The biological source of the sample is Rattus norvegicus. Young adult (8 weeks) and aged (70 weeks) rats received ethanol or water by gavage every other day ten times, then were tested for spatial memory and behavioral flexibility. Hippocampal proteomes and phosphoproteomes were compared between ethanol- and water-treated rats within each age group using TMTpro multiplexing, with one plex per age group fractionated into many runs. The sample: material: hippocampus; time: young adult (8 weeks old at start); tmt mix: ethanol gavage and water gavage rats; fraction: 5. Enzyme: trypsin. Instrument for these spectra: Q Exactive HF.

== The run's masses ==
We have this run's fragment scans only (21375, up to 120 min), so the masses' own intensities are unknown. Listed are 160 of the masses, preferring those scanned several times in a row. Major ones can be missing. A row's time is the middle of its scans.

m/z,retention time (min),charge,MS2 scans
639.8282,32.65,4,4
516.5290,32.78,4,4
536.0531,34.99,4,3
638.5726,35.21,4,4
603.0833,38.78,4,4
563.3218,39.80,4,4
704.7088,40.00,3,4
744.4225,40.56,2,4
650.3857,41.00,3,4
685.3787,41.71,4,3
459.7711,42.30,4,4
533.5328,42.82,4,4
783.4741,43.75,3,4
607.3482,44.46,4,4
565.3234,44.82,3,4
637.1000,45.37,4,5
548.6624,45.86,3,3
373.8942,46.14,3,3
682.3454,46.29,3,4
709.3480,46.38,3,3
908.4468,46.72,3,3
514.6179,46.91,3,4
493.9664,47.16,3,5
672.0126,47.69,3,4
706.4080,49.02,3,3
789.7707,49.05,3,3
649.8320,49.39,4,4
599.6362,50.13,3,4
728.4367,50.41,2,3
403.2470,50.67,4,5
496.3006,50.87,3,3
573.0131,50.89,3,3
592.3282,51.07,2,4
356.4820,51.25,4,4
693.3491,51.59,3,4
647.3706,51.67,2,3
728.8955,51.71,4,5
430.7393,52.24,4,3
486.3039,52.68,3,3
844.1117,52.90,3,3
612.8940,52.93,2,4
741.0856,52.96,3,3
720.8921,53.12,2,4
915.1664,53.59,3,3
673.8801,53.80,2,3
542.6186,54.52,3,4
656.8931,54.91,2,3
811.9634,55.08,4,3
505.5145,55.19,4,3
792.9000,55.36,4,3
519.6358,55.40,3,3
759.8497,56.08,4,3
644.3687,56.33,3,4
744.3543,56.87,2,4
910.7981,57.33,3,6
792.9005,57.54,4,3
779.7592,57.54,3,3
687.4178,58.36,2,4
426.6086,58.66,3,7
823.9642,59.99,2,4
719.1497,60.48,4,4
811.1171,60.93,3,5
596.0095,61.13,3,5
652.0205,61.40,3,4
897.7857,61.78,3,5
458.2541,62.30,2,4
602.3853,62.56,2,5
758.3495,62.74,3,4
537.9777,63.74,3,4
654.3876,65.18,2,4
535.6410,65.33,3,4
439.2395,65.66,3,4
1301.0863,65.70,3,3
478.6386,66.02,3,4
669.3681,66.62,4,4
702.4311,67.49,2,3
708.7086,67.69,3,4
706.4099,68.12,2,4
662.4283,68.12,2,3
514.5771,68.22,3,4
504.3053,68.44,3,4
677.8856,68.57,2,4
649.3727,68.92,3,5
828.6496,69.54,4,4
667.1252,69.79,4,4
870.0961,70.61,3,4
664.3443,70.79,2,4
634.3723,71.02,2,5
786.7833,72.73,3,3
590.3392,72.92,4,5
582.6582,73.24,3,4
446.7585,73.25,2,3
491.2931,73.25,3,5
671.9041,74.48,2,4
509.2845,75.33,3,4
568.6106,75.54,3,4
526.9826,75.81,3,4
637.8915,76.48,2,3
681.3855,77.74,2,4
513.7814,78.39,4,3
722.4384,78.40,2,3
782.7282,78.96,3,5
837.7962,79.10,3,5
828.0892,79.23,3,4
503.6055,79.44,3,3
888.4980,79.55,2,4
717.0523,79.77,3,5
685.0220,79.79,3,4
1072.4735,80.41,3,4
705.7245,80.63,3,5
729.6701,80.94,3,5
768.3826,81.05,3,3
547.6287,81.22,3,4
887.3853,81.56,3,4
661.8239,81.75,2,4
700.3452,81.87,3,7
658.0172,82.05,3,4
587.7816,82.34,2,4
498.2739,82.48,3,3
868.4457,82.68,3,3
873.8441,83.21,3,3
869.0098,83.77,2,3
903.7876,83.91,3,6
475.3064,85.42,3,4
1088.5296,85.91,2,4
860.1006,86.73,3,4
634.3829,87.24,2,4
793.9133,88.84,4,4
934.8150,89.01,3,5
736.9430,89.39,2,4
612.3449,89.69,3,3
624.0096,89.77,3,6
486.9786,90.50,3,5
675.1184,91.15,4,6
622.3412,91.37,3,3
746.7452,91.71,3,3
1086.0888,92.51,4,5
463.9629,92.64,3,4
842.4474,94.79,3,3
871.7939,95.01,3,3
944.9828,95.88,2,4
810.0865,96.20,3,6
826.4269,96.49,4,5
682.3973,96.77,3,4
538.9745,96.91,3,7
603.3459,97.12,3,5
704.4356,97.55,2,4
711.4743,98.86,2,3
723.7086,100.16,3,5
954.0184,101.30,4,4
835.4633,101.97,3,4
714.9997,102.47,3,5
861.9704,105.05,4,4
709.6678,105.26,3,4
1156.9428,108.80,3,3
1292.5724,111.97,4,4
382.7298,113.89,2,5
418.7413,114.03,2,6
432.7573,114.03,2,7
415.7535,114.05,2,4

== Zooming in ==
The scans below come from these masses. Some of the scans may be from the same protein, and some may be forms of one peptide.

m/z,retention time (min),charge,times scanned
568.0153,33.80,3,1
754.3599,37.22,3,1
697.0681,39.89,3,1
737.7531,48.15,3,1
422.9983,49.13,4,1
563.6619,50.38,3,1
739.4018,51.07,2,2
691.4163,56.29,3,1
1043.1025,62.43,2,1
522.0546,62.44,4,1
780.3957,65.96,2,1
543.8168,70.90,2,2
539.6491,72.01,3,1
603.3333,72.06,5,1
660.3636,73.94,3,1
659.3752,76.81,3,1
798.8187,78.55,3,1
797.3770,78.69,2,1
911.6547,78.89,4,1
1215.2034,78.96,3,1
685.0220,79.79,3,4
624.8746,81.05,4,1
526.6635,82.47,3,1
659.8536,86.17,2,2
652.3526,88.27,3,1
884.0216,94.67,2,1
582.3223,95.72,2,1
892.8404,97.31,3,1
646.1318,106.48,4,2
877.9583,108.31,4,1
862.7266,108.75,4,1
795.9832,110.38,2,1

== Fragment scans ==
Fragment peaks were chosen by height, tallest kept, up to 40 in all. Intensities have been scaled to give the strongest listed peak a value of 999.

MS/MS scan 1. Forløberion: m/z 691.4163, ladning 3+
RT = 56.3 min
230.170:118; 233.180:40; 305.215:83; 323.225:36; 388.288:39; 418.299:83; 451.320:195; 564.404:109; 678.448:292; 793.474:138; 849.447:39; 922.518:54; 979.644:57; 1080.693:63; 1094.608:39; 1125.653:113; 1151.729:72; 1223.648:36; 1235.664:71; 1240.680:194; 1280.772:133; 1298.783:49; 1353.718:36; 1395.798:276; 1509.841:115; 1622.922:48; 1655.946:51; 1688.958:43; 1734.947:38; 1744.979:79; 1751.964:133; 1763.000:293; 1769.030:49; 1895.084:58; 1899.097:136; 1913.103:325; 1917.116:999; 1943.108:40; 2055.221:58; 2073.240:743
Ion assignments: none
Candidate sequences: none found

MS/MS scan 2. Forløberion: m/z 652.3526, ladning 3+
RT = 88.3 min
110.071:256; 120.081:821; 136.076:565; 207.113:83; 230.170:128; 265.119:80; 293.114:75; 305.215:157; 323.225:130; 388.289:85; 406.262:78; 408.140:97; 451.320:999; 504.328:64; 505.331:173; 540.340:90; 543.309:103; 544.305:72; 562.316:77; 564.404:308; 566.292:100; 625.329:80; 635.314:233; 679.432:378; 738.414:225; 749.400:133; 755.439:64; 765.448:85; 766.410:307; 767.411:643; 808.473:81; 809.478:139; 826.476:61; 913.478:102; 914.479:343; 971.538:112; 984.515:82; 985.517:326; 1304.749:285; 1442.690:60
Ion assignments: y1+ 451.320 | y2+ 564.404 | y3+ 679.432 | y4+ 808.473 | y5+ 971.538 | b1+ 406.262 | b2+ 566.292 | b4+ 766.410 | b5+ 913.478 | b6+ 984.515 | b3-H2O+ 635.314 | a3+ 625.329 | a4+ 738.414 | int YE-CO 265.119 | int YE 293.114 | int YED 408.140 | F immonium 120.081 | Y immonium 136.076 | whole tag 305.215
Candidate sequences:
1. (tmtpro)-TC(cam)SIFAYEDIK(tmtpro) [99%]

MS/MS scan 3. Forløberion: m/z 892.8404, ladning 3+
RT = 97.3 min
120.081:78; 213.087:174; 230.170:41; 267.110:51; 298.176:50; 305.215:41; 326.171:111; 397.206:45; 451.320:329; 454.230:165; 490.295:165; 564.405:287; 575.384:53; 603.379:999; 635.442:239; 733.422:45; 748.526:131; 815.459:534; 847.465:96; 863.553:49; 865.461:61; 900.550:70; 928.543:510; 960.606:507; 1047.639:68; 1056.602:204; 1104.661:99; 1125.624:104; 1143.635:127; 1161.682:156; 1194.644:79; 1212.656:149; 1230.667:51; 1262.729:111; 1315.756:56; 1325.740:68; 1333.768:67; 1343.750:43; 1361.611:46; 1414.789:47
Ion assignments: y1+ 451.320 | y2+ 564.405 | y3+ 635.442 | y4+ 748.526 | y5+ 863.553 | y6+ 960.606 | y7+ 1047.639 | y8+ 1104.661 | y9+ 1161.682 | y10+ 1262.729 | y11+ 1333.768 | b2+ 490.295 | b3+ 603.379 | b5+ 815.459 | b6+ 928.543 | b7+ 1056.602 | b8+ 1143.635 | b9+ 1230.667 | b10+ 1343.750 | b11+ 1414.789 | y11-H2O+ 1315.756 | b8-H2O+ 1125.624 | b9-H2O+ 1212.656 | b10-H2O+ 1325.740 | a3+ 575.384 | a6+ 900.550 | int PD 213.087 | int LPD 326.171 | int ALPD 397.206 | int PDIQ 454.230 | whole tag 305.215
Candidate sequences:
1. (tmtpro)-NALPDIQSSLATGGSPDLALK(tmtpro) [99%]

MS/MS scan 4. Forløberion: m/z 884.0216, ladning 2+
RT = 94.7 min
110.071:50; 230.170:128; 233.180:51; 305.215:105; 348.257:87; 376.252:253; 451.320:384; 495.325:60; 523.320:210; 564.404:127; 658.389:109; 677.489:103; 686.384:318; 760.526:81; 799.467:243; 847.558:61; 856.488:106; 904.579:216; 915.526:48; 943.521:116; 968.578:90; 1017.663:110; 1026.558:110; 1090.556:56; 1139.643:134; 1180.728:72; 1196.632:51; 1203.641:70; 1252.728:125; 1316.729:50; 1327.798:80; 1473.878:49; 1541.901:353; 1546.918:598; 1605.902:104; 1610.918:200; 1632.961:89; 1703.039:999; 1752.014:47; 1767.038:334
Ion assignments: y1+ 451.320 | y2+ 564.404 | y3+ 677.489 | y6+ 968.578 | b1+ 376.252 | b2+ 523.320 | b3+ 686.384 | b4+ 799.467 | b5+ 856.488 | b6+ 943.521 | b7+ 1090.556 | b8+ 1203.641 | b9+ 1316.729 | y4-CH4SO+ 760.526 | y5-CH4SO+ 847.558 | y6-CH4SO+ 904.579 | y7-CH4SO+ 1017.663 | y8-CH4SO+ 1180.728 | y9-CH4SO+ 1327.798 | b7-CH4SO+ 1026.558 | b8-CH4SO+ 1139.643 | b9-CH4SO+ 1252.728 | a1+ 348.257 | a2+ 495.325 | a3+ 658.389 | a6+ 915.526 | precursor+ 1767.038 | whole tag 305.215
Candidate sequences:
1. (tmtpro)-AFYLGSM(ox)LIK(tmtpro) [99%]

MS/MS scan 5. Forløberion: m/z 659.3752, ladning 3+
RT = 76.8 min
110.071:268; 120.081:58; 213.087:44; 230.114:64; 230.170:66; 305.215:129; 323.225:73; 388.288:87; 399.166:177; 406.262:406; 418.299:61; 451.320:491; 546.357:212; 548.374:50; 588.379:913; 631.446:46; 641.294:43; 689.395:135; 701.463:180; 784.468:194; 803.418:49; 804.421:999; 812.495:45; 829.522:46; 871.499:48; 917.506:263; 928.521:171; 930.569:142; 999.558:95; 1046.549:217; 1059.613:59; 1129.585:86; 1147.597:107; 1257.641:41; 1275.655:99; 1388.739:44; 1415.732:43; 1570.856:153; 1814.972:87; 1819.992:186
Ion assignments: y1+ 451.320 | y2+ 588.379 | y3+ 701.463 | y4+ 829.522 | y5+ 930.569 | y6+ 1059.613 | y10+ 1570.856 | b1+ 406.262 | b3+ 689.395 | b4+ 804.421 | b5+ 917.506 | b6+ 1046.549 | b7+ 1147.597 | b8+ 1275.655 | b9+ 1388.739 | y4-NH3+ 812.495 | b7-H2O+ 1129.585 | b8-H2O+ 1257.641 | int TQ 230.114 | int PWD 399.166 | int PWDIE 641.294 | H immonium 110.071 | whole tag 305.215
Candidate sequences:
1. (tmtpro)-TPWDIETQIHK(tmtpro) [99%]

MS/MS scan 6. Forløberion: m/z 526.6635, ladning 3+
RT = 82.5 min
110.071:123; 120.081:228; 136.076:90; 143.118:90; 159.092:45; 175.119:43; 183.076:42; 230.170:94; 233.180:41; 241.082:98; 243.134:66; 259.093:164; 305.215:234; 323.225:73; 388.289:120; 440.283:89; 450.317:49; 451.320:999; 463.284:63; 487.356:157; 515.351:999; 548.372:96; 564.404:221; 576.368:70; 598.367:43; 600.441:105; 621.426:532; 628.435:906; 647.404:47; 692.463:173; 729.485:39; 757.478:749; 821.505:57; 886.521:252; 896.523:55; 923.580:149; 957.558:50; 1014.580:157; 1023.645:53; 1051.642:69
Ion assignments: y1+ 451.320 | y2+ 564.404 | y3+ 621.426 | y4+ 692.463 | y5+ 821.505 | b2+ 515.351 | b3+ 628.435 | b4+ 757.478 | b5+ 886.521 | b6+ 957.558 | b7+ 1014.580 | a2+ 487.356 | a3+ 600.441 | a4+ 729.485 | int EE-H2O 241.082 | int IE 243.134 | int EE 259.093 | whole tag 305.215
Candidate sequences:
1. (tmtpro)-PLIEEAGLK(tmtpro) [99%]

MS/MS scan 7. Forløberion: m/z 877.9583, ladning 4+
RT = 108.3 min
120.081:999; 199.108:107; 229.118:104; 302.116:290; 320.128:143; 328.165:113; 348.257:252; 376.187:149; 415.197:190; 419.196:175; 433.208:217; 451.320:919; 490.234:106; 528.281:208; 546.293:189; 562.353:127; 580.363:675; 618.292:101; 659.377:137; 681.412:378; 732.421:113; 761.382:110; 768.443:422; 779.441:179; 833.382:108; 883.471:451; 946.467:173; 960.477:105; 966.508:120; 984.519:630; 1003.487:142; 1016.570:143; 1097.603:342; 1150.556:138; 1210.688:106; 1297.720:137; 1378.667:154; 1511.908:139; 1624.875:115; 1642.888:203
Ion assignments: y1+ 451.320 | y2+ 580.363 | y3+ 681.412 | y4+ 768.443 | y5+ 883.471 | y6+ 984.519 | y7+ 1097.603 | y8+ 1210.688 | y9+ 1297.720 | y12+ 1642.888 | b3+ 320.128 | b4+ 419.196 | b5+ 490.234 | b6+ 618.292 | b8+ 833.382 | b9+ 946.467 | b10+ 1003.487 | b11+ 1150.556 | b13+ 1378.667 | y2-H2O+ 562.353 | y6-H2O+ 966.508 | y12-H2O+ 1624.875 | b3-H2O+ 302.116 | int PT 199.108 | int ID 229.118 | int FID 376.187 | int GFID 433.208 | int PTFSL 546.293 | int PTFSLL 659.377 | F immonium 120.081
Candidate sequences:
1. STMVAQSQIGFIDFIVEPTFSLLTDSTEK(tmtpro) [99%]

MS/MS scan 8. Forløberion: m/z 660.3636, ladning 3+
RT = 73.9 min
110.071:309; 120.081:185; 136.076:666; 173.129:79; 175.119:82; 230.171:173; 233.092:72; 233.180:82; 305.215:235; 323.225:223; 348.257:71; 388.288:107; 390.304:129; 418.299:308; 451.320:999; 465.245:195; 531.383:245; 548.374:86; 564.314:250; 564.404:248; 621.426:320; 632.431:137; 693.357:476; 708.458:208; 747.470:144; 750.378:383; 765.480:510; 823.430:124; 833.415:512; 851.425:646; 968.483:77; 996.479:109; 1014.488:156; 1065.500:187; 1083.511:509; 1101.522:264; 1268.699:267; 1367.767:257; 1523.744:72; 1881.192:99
Ion assignments: y1+ 451.320 | y2+ 564.404 | y3+ 621.426 | y4+ 708.458 | y5+ 765.480 | b1+ 465.245 | b2+ 564.314 | b3+ 693.357 | b4+ 750.378 | b5+ 851.425 | b6+ 1014.488 | b7+ 1101.522 | y5-H2O+ 747.470 | b5-H2O+ 833.415 | b6-H2O+ 996.479 | b7-H2O+ 1083.511 | a5+ 823.430 | Y immonium 136.076 | whole tag 305.215
Candidate sequences:
1. (tmtpro)-C(cam)VEGTYSLGSGIK(tmtpro) [99%]

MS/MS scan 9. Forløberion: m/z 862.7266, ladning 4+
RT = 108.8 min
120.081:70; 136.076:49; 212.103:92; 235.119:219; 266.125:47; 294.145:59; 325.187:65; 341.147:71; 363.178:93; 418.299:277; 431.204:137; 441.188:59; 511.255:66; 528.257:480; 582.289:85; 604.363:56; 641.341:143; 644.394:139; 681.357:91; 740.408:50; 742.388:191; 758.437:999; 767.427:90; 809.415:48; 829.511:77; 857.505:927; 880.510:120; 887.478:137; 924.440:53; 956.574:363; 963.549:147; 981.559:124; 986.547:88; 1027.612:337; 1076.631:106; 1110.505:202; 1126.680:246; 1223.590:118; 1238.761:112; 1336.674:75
Ion assignments: y2+ 294.145 | y3+ 431.204 | y4+ 528.257 | y5+ 641.341 | y6+ 740.408 | y7+ 887.478 | y8+ 986.547 | b1+ 418.299 | b3+ 644.394 | b4+ 758.437 | b5+ 857.505 | b6+ 956.574 | b7+ 1027.612 | b8+ 1126.680 | a5+ 829.511 | int PN 212.103 | int PH 235.119 | int HQ 266.125 | int PNL 325.187 | int PEN 341.147 | int PHQ 363.178 | int PNLGE 511.255 | int PNLGEA 582.289 | F immonium 120.081
Candidate sequences:
1. (tmtpro)-LPENVVAVPNLGEAVQDADLLVFVIPHQF [99%]

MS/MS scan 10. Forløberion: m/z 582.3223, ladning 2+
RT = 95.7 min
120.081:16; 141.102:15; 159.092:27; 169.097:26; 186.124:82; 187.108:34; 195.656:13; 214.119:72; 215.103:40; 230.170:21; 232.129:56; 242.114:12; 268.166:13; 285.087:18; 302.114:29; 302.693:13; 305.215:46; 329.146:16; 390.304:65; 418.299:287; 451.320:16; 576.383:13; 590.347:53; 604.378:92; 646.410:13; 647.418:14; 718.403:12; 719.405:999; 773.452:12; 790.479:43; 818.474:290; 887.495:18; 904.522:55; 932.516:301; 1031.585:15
Ion assignments: y2+ 232.129 | b1+ 418.299 | b2+ 604.378 | b3+ 719.405 | b4+ 818.474 | b5+ 932.516 | b6+ 1031.585 | y2-H2O+ 214.119 | y2-NH3+ 215.103 | y3-NH3+ 329.146 | a1+ 390.304 | a2+ 576.383 | a4+ 790.479 | a5+ 904.522 | int WD 302.114 | W immonium 159.092 | whole tag 305.215
Candidate sequences:
1. (tmtpro)-IWDVNVN [99%]

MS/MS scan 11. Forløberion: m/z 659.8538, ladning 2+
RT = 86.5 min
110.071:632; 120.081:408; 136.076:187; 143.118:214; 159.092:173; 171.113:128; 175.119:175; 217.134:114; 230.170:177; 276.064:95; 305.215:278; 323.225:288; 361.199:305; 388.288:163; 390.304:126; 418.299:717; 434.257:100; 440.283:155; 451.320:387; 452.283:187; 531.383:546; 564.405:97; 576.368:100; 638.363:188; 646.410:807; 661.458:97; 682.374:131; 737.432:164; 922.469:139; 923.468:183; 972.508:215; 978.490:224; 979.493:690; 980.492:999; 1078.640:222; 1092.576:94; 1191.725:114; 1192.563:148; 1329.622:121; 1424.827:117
Ion assignments: none
Candidate sequences: not identified

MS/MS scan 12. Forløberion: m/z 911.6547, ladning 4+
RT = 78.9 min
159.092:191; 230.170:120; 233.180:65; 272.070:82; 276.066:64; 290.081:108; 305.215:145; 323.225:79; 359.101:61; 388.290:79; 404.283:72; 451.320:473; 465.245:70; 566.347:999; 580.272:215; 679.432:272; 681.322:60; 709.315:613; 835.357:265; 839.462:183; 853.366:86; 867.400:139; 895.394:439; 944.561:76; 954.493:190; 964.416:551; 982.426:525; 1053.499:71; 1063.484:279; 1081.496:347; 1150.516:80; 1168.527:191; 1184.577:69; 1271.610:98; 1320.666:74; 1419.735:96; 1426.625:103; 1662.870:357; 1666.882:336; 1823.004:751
Ion assignments: y1+ 451.320 | y2+ 566.347 | y3+ 679.432 | y4+ 839.462 | y5+ 954.493 | y7+ 1184.577 | y8+ 1271.610 | b1+ 465.245 | b2+ 580.272 | b3+ 709.315 | b4+ 895.394 | b5+ 982.426 | b6+ 1081.496 | b7+ 1168.527 | b10+ 1426.625 | b5-H2O+ 964.416 | b6-H2O+ 1063.484 | b7-H2O+ 1150.516 | a3+ 681.322 | a4+ 867.400 | a6+ 1053.499 | int EC(cam)-H2O 272.070 | int DC(cam) 276.066 | int EC(cam) 290.081 | W immonium 159.092 | whole tag 305.215
Candidate sequences:
1. (tmtpro)-C(cam)DEWSVSSNGQIEC(cam)ESAESTEDC(cam)IDK(tmtpro) [99%]

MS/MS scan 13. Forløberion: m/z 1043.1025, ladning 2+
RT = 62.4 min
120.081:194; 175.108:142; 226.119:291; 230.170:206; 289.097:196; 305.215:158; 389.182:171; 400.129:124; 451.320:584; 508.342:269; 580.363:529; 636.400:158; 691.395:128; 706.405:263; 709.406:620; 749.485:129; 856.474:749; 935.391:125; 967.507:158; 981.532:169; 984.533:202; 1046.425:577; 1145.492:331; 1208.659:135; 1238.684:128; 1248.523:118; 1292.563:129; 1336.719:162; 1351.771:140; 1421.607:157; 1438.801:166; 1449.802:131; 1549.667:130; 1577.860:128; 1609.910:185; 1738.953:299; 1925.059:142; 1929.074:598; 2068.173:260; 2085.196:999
Ion assignments: y1+ 451.320 | y2+ 508.342 | y3+ 636.400 | y4+ 749.485 | b4+ 706.405 | b6+ 981.532 | b8+ 1208.659 | b9+ 1336.719 | b10+ 1449.802 | b11+ 1577.860 | precursor+ 2085.196 | F immonium 120.081 | whole tag 305.215
Candidate sequences:
1. K(tmtpro)GTDFQLNQLQGK(tmtpro) [75%]
2. (tmtpro)-KGTDFQLNQLQGK(tmtpro) [15%]

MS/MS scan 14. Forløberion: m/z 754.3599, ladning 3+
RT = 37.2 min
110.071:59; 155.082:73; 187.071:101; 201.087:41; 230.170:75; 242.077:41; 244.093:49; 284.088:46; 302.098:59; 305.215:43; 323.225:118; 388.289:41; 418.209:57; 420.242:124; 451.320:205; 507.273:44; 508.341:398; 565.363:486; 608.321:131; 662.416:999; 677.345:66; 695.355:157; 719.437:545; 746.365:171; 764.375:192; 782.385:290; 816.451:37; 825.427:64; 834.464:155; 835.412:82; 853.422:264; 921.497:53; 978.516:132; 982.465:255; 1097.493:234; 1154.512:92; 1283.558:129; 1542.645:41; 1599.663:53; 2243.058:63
Ion assignments: y1+ 451.320 | y2+ 508.341 | y3+ 565.363 | y4+ 662.416 | y5+ 719.437 | y6+ 834.464 | y7+ 921.497 | y8+ 978.516 | b1+ 420.242 | b2+ 507.273 | b3+ 608.321 | b4+ 695.355 | b5+ 782.385 | b6+ 853.422 | b7+ 982.465 | b8+ 1097.493 | b9+ 1154.512 | b10+ 1283.558 | b13+ 1542.645 | b14+ 1599.663 | y6-H2O+ 816.451 | b4-H2O+ 677.345 | b5-H2O+ 764.375 | b6-H2O+ 835.412 | a6+ 825.427 | int GP 155.082 | int GE 187.071 | int AE 201.087 | int GEG 244.093 | int EDG-H2O 284.088 | int EDG 302.098 | whole tag 305.215
Candidate sequences:
1. (tmtpro)-DSTSSAEDGEGSDGPGGK(tmtpro) [99%]

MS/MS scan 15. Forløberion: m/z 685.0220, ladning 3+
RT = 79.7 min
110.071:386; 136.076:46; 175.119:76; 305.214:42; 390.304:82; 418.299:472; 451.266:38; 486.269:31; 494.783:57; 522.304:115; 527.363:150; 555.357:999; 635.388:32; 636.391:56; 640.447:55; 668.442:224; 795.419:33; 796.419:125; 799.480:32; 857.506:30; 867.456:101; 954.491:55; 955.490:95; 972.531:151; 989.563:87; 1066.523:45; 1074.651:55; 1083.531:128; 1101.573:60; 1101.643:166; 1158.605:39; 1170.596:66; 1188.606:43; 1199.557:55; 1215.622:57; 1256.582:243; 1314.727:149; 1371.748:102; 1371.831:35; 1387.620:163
Ion assignments: none
Candidate sequences: not identified

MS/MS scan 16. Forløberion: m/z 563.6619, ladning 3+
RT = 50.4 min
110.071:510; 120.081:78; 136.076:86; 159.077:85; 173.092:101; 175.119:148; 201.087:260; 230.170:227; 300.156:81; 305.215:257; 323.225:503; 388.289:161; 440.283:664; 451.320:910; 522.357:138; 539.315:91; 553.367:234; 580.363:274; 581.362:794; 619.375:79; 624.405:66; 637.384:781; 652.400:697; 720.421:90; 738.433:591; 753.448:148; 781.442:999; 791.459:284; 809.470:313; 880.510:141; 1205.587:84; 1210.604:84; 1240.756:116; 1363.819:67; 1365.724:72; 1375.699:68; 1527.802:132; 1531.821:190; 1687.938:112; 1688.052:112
Ion assignments: y1+ 451.320 | y2+ 580.363 | y3+ 637.384 | y4+ 738.433 | y5+ 809.470 | b2+ 581.362 | b3+ 652.400 | b4+ 781.442 | b5+ 880.510 | y3-H2O+ 619.375 | y4-H2O+ 720.421 | y5-H2O+ 791.459 | a1+ 440.283 | a2+ 553.367 | a3+ 624.405 | a4+ 753.448 | int TG 159.077 | int AT 173.092 | int AE 201.087 | int AEV 300.156 | Y immonium 136.076 | whole tag 305.215
Candidate sequences:
1. (tmtpro)-YLAEVATGEK(tmtpro) [99%]

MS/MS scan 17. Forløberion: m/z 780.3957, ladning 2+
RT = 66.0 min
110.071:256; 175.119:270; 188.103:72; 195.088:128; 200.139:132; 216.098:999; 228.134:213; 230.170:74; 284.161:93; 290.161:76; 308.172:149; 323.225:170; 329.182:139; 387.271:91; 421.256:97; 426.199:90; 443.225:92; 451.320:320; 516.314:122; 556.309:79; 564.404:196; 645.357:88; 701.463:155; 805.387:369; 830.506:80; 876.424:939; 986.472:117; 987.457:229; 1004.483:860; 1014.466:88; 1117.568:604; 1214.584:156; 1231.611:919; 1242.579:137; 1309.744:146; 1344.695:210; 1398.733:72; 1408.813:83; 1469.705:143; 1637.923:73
Ion assignments: y1+ 175.119 | y3+ 387.271 | y4+ 516.314 | y5+ 645.357 | y6+ 805.387 | y7+ 876.424 | y8+ 1004.483 | y9+ 1117.568 | y10+ 1231.611 | y11+ 1344.695 | b2+ 216.098 | b3+ 329.182 | b4+ 443.225 | b5+ 556.309 | y8-H2O+ 986.472 | y8-NH3+ 987.457 | y10-NH3+ 1214.584 | b4-NH3+ 426.199 | a2+ 188.103 | int NI-CO 200.139 | int NI 228.134
Candidate sequences:
1. TNINLQAC(cam)EELVR [99%]

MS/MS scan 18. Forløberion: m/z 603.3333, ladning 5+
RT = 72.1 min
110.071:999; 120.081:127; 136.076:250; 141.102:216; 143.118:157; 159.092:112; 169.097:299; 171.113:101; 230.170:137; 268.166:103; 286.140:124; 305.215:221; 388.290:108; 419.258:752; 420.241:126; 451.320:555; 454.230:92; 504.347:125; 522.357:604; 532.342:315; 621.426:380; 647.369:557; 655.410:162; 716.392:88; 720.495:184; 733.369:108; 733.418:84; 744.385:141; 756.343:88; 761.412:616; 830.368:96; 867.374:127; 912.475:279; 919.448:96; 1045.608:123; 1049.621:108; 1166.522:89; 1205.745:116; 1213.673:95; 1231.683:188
Ion assignments: y1+ 451.320 | y2+ 522.357 | y3+ 621.426 | y4+ 720.495 | b1+ 419.258 | b2+ 532.342 | b3+ 647.369 | b4+ 761.412 | b4-NH3+ 744.385 | b6-NH3+ 912.475 | a2+ 504.347 | a4+ 733.418 | int PA-CO 141.102 | int AV-CO 143.118 | int PA 169.097 | int AV 171.113 | int PAV 268.166 | int VAD 286.140 | int PAVAD 454.230 | H immonium 110.071 | Y immonium 136.076 | whole tag 305.215
Candidate sequences:
1. (tmtpro)-NIDNPAVADIYTEHAHQVVVAK(tmtpro) [90%]

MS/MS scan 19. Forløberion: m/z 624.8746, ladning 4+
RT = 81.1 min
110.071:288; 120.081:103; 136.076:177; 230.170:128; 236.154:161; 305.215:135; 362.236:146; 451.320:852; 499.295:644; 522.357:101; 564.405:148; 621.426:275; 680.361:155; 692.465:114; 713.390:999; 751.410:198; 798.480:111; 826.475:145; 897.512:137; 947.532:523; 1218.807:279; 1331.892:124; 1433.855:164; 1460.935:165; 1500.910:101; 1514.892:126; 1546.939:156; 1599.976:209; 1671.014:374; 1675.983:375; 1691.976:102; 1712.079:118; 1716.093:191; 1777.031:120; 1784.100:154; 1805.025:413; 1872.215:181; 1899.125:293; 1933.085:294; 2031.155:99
Relative to scan 6, this peptide measures about 918.50 Da heavier. The peaks in common include that scan's y1+, y2+, y3+ and y4+. Shifted by that mass: scan 6's b2+ to 1433.855 (b11+ here), b3+ to 1546.939 (b12+ here), b4+ to 1675.983 (b13+ here), b5+ to 1805.025 (b14+ here), b7+ to 1933.085 (b16+ here).
Ion assignments: y1+ 451.320 | y2+ 564.405 | y3+ 621.426 | y4+ 692.465 | y11+ 1500.910 | y12+ 1599.976 | y13+ 1671.014 | y14+ 1784.100 | y15+ 1899.125 | b1+ 362.236 | b2+ 499.295 | b4+ 713.390 | b5+ 826.475 | b6+ 897.512 | b11+ 1433.855 | b12+ 1546.939 | b13+ 1675.983 | b14+ 1805.025 | b16+ 1933.085 | a5+ 798.480 | a14+ 1777.031 | H immonium 110.071 | whole tag 305.215
Candidate sequences:
1. (tmtpro)-GHVDIAVARPLIEEAGLK(tmtpro) [99%]

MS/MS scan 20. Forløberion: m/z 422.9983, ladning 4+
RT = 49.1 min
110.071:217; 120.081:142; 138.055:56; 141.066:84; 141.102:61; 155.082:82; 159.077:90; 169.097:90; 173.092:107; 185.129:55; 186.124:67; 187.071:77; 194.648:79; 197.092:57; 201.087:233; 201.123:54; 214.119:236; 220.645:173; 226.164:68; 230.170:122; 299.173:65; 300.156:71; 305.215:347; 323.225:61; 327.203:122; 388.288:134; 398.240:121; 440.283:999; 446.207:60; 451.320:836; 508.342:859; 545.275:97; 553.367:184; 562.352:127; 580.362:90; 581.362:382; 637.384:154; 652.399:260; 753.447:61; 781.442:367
The same neutral mass as scan 16, in a different charge state. Shared peaks include scan 16's b2+, b3+, b4+, y1+, y2+ and y3+.
Ion assignments: y1+ 451.320 | y1++ 226.164 | y2+ 580.362 | y3+ 637.384 | b2+ 581.362 | b3+ 652.399 | b4+ 781.442 | y2-H2O+ 562.352 | a1+ 440.283 | a2+ 553.367 | a4+ 753.447 | int TG-H2O 141.066 | int AT-H2O 155.082 | int TG 159.077 | int AT 173.092 | int LA 185.129 | int GE 187.071 | int AE 201.087 | int AEV 300.156 | whole tag 305.215
Candidate sequences:
1. (tmtpro)-YLAEVATGEK(tmtpro) [99%]

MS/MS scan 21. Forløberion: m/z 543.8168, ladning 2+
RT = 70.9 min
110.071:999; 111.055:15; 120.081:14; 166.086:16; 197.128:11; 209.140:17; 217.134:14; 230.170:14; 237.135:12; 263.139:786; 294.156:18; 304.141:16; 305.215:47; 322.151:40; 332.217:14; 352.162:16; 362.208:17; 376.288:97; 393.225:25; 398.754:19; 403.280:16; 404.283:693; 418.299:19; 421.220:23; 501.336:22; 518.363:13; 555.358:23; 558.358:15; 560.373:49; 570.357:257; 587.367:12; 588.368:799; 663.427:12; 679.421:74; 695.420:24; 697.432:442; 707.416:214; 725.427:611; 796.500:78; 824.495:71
Ion assignments: y1+ 166.086 | y2+ 263.139 | y3+ 362.208 | b1+ 404.283 | b2+ 501.336 | b3+ 588.368 | b4+ 725.427 | b5+ 824.495 | b3-H2O+ 570.357 | b4-H2O+ 707.416 | a1+ 376.288 | a3+ 560.373 | a4+ 697.432 | a5+ 796.500 | int VP 197.128 | int HV-CO 209.140 | int HV 237.135 | int PSH-H2O 304.141 | int PSH 322.151 | int PSHV 421.220 | H immonium 110.071 | F immonium 120.081 | whole tag 305.215
Candidate sequences:
1. (tmtpro)-VPSHVPF [98%]

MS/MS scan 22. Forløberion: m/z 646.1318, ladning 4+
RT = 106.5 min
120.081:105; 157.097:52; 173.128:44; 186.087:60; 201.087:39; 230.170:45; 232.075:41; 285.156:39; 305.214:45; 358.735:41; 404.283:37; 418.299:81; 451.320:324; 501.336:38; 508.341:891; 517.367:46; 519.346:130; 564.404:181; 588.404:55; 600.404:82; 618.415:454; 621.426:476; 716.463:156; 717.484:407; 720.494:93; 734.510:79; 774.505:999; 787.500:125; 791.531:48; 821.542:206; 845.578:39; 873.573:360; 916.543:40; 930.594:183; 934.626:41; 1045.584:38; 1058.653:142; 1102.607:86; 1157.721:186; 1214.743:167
Ion assignments: y1+ 451.320 | y2+ 508.341 | y3+ 621.426 | y4+ 734.510 | y5+ 821.542 | y6+ 934.626 | b1+ 418.299 | b2+ 519.346 | b3+ 618.415 | b4+ 717.484 | b5+ 774.505 | b6+ 873.573 | b7+ 930.594 | b8+ 1058.653 | b9+ 1157.721 | b10+ 1214.743 | b2-H2O+ 501.336 | b3-H2O+ 600.404 | a6+ 845.578 | int VG 157.097 | int GQ 186.087 | int AC(cam) 232.075 | int VGQ 285.156 | whole tag 305.214
Candidate sequences:
1. (tmtpro)-ITVVGVGQVGMAC(cam)AISILGK(tmtpro) [99%]

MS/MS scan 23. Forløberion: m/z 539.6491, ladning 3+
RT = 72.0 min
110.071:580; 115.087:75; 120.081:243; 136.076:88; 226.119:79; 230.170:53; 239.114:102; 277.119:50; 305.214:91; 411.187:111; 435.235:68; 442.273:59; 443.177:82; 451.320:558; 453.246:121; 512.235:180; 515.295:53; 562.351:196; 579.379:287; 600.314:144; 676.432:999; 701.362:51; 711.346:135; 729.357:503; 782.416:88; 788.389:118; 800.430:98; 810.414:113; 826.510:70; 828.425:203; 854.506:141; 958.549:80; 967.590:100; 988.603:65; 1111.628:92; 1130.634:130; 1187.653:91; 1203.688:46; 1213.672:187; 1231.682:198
Ion assignments: y1+ 451.320 | y2+ 579.379 | y3+ 676.432 | b2+ 239.114 | b4+ 453.246 | b5+ 600.314 | b6+ 729.357 | b7+ 828.425 | y2-NH3+ 562.351 | b4-H2O+ 435.235 | b6-H2O+ 711.346 | b7-H2O+ 810.414 | a6+ 701.362 | a7+ 800.430 | int PQ 226.119 | int FE 277.119 | H immonium 110.071 | F immonium 120.081 | whole tag 305.214
Candidate sequences:
1. HTTIFEVLPQK(tmtpro) [99%]

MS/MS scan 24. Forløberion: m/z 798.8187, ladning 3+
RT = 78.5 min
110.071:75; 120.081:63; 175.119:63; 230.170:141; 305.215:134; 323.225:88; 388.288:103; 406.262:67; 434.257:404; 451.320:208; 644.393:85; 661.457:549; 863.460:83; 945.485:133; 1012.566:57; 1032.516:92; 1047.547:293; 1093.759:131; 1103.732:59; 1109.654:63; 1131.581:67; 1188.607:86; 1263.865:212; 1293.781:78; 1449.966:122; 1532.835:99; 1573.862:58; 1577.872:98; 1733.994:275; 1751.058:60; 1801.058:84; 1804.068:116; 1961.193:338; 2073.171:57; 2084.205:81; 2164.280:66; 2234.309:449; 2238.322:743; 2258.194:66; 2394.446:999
Ion assignments: y1+ 451.320 | y3+ 661.457 | y4+ 1093.759 | y6+ 1263.865 | y8+ 1449.966 | y11+ 1751.058 | y13+ 1961.193 | b1+ 434.257 | b3+ 644.393 | b6+ 945.485 | b7+ 1032.516 | b8+ 1131.581 | b9+ 1188.607 | b11+ 1733.994 | a1+ 406.262 | precursor+ 2394.446 | whole tag 305.215
Candidate sequences:
1. (tmtpro)-EPLGEDSVGLK(tmtpro)PLK(tmtpro) [99%]

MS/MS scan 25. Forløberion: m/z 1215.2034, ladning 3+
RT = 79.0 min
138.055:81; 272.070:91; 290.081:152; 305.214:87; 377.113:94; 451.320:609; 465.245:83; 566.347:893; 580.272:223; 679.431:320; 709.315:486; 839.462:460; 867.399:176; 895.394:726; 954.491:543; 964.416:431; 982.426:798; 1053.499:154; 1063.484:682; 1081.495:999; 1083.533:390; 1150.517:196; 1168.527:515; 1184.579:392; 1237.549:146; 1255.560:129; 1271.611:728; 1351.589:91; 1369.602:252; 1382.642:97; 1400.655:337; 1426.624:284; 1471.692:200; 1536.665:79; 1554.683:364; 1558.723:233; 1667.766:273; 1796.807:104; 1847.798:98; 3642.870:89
Same neutral mass as scan 12, at another charge and at about the same time. Shared peaks include that scan's b10+, y1+, y2+, y3+, y4+, y5+, y7+ and y8+.
Ion assignments: y1+ 451.320 | y2+ 566.347 | y3+ 679.431 | y4+ 839.462 | y5+ 954.491 | y6+ 1083.533 | y7+ 1184.579 | y8+ 1271.611 | y9+ 1400.655 | y10+ 1471.692 | y11+ 1558.723 | y13+ 1847.798 | b1+ 465.245 | b2+ 580.272 | b3+ 709.315 | b4+ 895.394 | b5+ 982.426 | b6+ 1081.495 | b7+ 1168.527 | b8+ 1255.560 | b9+ 1369.602 | b10+ 1426.624 | b11+ 1554.683 | b12+ 1667.766 | b13+ 1796.807 | y9-H2O+ 1382.642 | b5-H2O+ 964.416 | b6-H2O+ 1063.484 | b7-H2O+ 1150.517 | b8-H2O+ 1237.549 | b9-H2O+ 1351.589 | b11-H2O+ 1536.665 | a4+ 867.399 | a6+ 1053.499 | int EC(cam)-H2O 272.070 | int EC(cam) 290.081 | int C(cam)ES 377.113 | whole tag 305.214
Candidate sequences:
1. (tmtpro)-C(cam)DEWSVSSNGQIEC(cam)ESAESTEDC(cam)IDK(tmtpro) [99%]

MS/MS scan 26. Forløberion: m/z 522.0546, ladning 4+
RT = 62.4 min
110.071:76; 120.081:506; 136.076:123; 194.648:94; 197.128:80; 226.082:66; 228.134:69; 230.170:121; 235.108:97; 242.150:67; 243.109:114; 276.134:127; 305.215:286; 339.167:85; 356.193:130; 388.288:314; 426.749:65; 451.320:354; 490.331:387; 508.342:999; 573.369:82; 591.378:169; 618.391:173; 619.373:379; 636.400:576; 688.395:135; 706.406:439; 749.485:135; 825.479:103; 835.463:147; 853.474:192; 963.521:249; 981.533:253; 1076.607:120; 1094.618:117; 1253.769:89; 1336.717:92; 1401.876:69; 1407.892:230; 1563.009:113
Ion assignments: y1+ 451.320 | y2+ 508.342 | y3+ 636.400 | y4+ 749.485 | b2+ 490.331 | b3+ 591.378 | b4+ 706.406 | b5+ 853.474 | b6+ 981.533 | b7+ 1094.618 | b9+ 1336.717 | y3-H2O+ 618.391 | y3-NH3+ 619.373 | b3-H2O+ 573.369 | b4-H2O+ 688.395 | b5-H2O+ 835.463 | b6-H2O+ 963.521 | b7-H2O+ 1076.607 | a5+ 825.479 | int LN 228.134 | int QL 242.150 | int NQ 243.109 | int FQ 276.134 | int QLN 356.193 | F immonium 120.081 | whole tag 305.215
Candidate sequences:
1. K(tmtpro)GTDFQLNQLQGK(tmtpro) [90%]
2. (tmtpro)-KGTDFQLNQLQGK(tmtpro) [10%]

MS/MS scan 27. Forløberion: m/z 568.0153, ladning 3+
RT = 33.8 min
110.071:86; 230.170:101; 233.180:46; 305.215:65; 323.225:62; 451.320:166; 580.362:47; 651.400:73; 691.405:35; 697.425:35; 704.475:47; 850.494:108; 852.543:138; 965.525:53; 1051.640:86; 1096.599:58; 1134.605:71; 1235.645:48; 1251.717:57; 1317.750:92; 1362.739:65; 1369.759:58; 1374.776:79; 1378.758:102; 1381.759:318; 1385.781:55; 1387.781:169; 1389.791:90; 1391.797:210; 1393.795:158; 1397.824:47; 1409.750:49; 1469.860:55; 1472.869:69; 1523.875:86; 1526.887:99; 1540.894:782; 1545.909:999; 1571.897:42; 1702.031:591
Ion assignments: y1+ 451.320 | y2+ 580.362 | y3+ 651.400 | y5+ 850.494 | y6+ 965.525 | b2+ 852.543 | b4+ 1051.640 | b6+ 1251.717 | precursor+ 1702.031 | whole tag 305.215
Candidate sequences:
1. (tmtpro)-K(tmtpro)DAQAEK(tmtpro) [90%]

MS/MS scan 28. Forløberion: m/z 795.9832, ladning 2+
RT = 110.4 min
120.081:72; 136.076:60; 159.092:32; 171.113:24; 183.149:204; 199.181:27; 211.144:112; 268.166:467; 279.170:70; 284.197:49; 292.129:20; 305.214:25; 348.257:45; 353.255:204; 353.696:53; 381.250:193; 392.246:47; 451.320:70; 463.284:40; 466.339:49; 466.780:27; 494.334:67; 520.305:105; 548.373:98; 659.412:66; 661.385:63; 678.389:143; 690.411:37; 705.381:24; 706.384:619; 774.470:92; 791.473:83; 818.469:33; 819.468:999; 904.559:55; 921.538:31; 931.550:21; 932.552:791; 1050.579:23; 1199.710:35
Ion assignments: y2+ 279.170 | y6+ 659.412 | b1+ 392.246 | b2+ 463.284 | b3+ 520.305 | b4+ 706.384 | b5+ 819.468 | b6+ 932.552 | b9+ 1199.710 | a4+ 678.389 | a5+ 791.473 | a6+ 904.559 | int IG 171.113 | int IP-CO 183.149 | int IP 211.144 | int PIG 268.166 | int IGL 284.197 | int IPIG 381.250 | int PIGLL 494.334 | F immonium 120.081 | W immonium 159.092 | whole tag 305.214
Candidate sequences:
1. (tmtpro)-SAGWIIPIGLLF [99%]

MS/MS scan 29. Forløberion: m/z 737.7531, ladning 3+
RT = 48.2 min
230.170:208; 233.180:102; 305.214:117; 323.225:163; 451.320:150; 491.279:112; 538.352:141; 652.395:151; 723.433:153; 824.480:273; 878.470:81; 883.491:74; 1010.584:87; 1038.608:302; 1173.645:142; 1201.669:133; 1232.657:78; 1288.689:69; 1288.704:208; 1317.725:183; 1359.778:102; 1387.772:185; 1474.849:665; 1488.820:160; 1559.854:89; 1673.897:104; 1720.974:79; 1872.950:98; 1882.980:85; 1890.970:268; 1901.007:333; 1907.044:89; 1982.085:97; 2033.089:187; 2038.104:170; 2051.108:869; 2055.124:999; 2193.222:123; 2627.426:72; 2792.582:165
Ion assignments: y1+ 451.320 | y2+ 538.352 | y3+ 652.395 | y4+ 723.433 | y5+ 824.480 | y7+ 1010.584 | y8+ 1173.645 | y10+ 1720.974 | b2+ 491.279 | b4+ 1038.608 | b5+ 1201.669 | b6+ 1288.704 | b7+ 1387.772 | b8+ 1488.820 | b9+ 1559.854 | b10+ 1673.897 | a7+ 1359.778 | whole tag 305.214
Candidate sequences:
1. (tmtpro)-ADK(tmtpro)DYSVTANSK(tmtpro) [99%]

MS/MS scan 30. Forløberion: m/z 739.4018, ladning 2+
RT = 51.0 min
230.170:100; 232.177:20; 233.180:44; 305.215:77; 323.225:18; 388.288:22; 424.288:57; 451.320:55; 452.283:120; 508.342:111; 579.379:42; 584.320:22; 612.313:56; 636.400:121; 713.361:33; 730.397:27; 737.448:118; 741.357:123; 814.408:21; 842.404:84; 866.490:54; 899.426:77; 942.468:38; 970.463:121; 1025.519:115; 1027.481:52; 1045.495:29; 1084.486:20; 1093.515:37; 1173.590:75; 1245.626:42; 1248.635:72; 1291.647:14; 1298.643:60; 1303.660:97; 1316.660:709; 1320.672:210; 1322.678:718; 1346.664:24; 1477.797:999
Ion assignments: y1+ 451.320 | y2+ 508.342 | y3+ 579.379 | y4+ 636.400 | y5+ 737.448 | y6+ 866.490 | b1+ 452.283 | b2+ 612.313 | b3+ 741.357 | b4+ 842.404 | b5+ 899.426 | b6+ 970.463 | b7+ 1027.481 | a1+ 424.288 | a2+ 584.320 | a3+ 713.361 | a4+ 814.408 | a6+ 942.468 | precursor-H2O++ 730.397 | precursor+ 1477.797 | whole tag 305.215
Candidate sequences:
1. (tmtpro)-FC(cam)ETGAGK(tmtpro) [99%]

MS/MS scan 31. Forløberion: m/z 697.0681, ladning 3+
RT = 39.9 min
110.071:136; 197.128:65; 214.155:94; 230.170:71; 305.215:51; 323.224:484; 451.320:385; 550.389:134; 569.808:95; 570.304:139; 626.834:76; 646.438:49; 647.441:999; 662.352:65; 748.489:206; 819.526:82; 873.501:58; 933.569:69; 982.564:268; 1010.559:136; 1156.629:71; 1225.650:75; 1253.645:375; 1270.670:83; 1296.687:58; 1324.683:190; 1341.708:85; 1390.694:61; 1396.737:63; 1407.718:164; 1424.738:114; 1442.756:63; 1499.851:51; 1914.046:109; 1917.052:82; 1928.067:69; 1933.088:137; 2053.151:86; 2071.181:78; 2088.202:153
Ion assignments: y1+ 451.320 | y2+ 550.389 | y3+ 647.441 | y4+ 748.489 | y5+ 819.526 | y6+ 933.569 | b8+ 1156.629 | b9+ 1270.670 | b10+ 1341.708 | b11+ 1442.756 | b6-NH3+ 873.501 | b7-NH3+ 1010.559 | b8-H2O++ 569.808 | b8-NH3++ 570.304 | b9-NH3+ 1253.645 | b9-H2O++ 626.834 | b10-NH3+ 1324.683 | b10-H2O++ 662.352 | b11-H2O+ 1424.738 | int PV 197.128 | H immonium 110.071 | whole tag 305.215
Candidate sequences:
1. (tmtpro)-QLGISSHENATPVK(tmtpro) [90%]

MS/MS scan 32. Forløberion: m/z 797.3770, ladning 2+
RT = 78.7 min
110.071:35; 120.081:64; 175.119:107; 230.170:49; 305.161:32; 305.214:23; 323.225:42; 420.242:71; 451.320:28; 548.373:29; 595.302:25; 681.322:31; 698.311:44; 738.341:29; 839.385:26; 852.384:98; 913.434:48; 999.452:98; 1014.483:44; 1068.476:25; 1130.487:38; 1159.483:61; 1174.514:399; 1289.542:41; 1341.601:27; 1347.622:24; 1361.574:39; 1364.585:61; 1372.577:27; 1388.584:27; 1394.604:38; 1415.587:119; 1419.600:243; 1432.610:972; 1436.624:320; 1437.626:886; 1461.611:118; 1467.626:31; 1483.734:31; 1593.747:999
Ion assignments: y1+ 175.119 | y4+ 595.302 | y7+ 913.434 | y8+ 1014.483 | y9+ 1174.514 | b1+ 420.242 | b3+ 681.322 | b4+ 738.341 | b5+ 852.384 | b6+ 999.452 | b7+ 1159.483 | y2-NH3+ 305.161 | y6-NH3+ 839.385 | precursor+ 1593.747 | F immonium 120.081 | whole tag 305.214
Candidate sequences:
1. (tmtpro)-DC(cam)TGNFC(cam)LFR [99%]

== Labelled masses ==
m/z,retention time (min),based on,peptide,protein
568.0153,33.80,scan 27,(tmtpro)-K(tmtpro)DAQAEK(tmtpro),Cend1
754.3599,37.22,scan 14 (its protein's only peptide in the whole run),(tmtpro)-DSTSSAEDGEGSDGPGGK(tmtpro),Samd14 (rests on one peptide)
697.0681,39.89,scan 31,(tmtpro)-QLGISSHENATPVK(tmtpro),Wdfy3
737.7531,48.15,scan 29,(tmtpro)-ADK(tmtpro)DYSVTANSK(tmtpro),Ldhb
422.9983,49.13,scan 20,(tmtpro)-YLAEVATGEK(tmtpro),Ywhag
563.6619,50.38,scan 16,(tmtpro)-YLAEVATGEK(tmtpro),Ywhag
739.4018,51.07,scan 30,(tmtpro)-FC(cam)ETGAGK(tmtpro),Tuba4a
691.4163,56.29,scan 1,unlabelled,-
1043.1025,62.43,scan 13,K(tmtpro)GTDFQLNQLQGK(tmtpro) (site uncertain),Tf
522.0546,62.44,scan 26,K(tmtpro)GTDFQLNQLQGK(tmtpro) (site uncertain),Tf
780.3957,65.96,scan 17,TNINLQAC(cam)EELVR,Wdfy3
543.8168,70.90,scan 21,(tmtpro)-VPSHVPF,Aifm1
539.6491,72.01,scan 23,HTTIFEVLPQK(tmtpro),Tf
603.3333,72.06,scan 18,(tmtpro)-NIDNPAVADIYTEHAHQVVVAK(tmtpro),Wdr1
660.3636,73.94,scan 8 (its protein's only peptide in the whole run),(tmtpro)-C(cam)VEGTYSLGSGIK(tmtpro),Elapor2 (rests on one peptide)
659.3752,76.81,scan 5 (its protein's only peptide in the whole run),(tmtpro)-TPWDIETQIHK(tmtpro),Ppp1r18 (rests on one peptide)
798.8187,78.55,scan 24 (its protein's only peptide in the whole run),(tmtpro)-EPLGEDSVGLK(tmtpro)PLK(tmtpro),Notch1 (rests on one peptide)
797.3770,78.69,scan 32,(tmtpro)-DC(cam)TGNFC(cam)LFR,Tf
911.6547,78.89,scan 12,(tmtpro)-C(cam)DEWSVSSNGQIEC(cam)ESAESTEDC(cam)IDK(tmtpro),Tf
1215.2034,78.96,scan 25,(tmtpro)-C(cam)DEWSVSSNGQIEC(cam)ESAESTEDC(cam)IDK(tmtpro),Tf
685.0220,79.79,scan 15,unlabelled,-
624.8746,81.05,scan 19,(tmtpro)-GHVDIAVARPLIEEAGLK(tmtpro),Wdfy3
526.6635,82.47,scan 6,(tmtpro)-PLIEEAGLK(tmtpro),Wdfy3
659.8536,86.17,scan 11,unlabelled,-
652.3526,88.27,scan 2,(tmtpro)-TC(cam)SIFAYEDIK(tmtpro),Wdfy3
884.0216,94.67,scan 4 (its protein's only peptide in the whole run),(tmtpro)-AFYLGSM(ox)LIK(tmtpro),Anks1b (rests on one peptide)
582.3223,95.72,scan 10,(tmtpro)-IWDVNVN,Wdr1
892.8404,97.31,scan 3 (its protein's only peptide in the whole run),(tmtpro)-NALPDIQSSLATGGSPDLALK(tmtpro),Pkib (rests on one peptide)
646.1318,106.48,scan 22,(tmtpro)-ITVVGVGQVGMAC(cam)AISILGK(tmtpro),Ldhb
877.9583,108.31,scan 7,STMVAQSQIGFIDFIVEPTFSLLTDSTEK(tmtpro),Pde1a
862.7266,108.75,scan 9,(tmtpro)-LPENVVAVPNLGEAVQDADLLVFVIPHQF,Gpd1l
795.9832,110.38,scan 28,(tmtpro)-SAGWIIPIGLLF,Tf

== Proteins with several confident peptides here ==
- Scans 2, 6, 17, 19 and 31: 5 peptides of WD repeat and FYVE domain-containing protein 3 (Wdfy3, A0A8I6A7K7). These scans cover residues 1354-1367, 1652-1664, 2229-2246 and 2606-2616 of its 3525 residues.
- Scans 10 and 18: 2 peptides of WD repeat-containing protein 1 (Wdr1, Q5RKI0). These scans cover residues 44-65 and 260-266 of its 606 residues.
- Scans 12, 13, 23, 25, 26, 28 and 32: 5 peptides of Serotransferrin (Tf, P12346). These scans cover residues 122-134, 144-155, 226-236, 373-398 and 633-642 of its 698 residues.
- Scans 22 and 29: 2 peptides of L-lactate dehydrogenase B chain (Ldhb, P42123). These scans cover residues 24-43 and 80-91 of its 334 residues.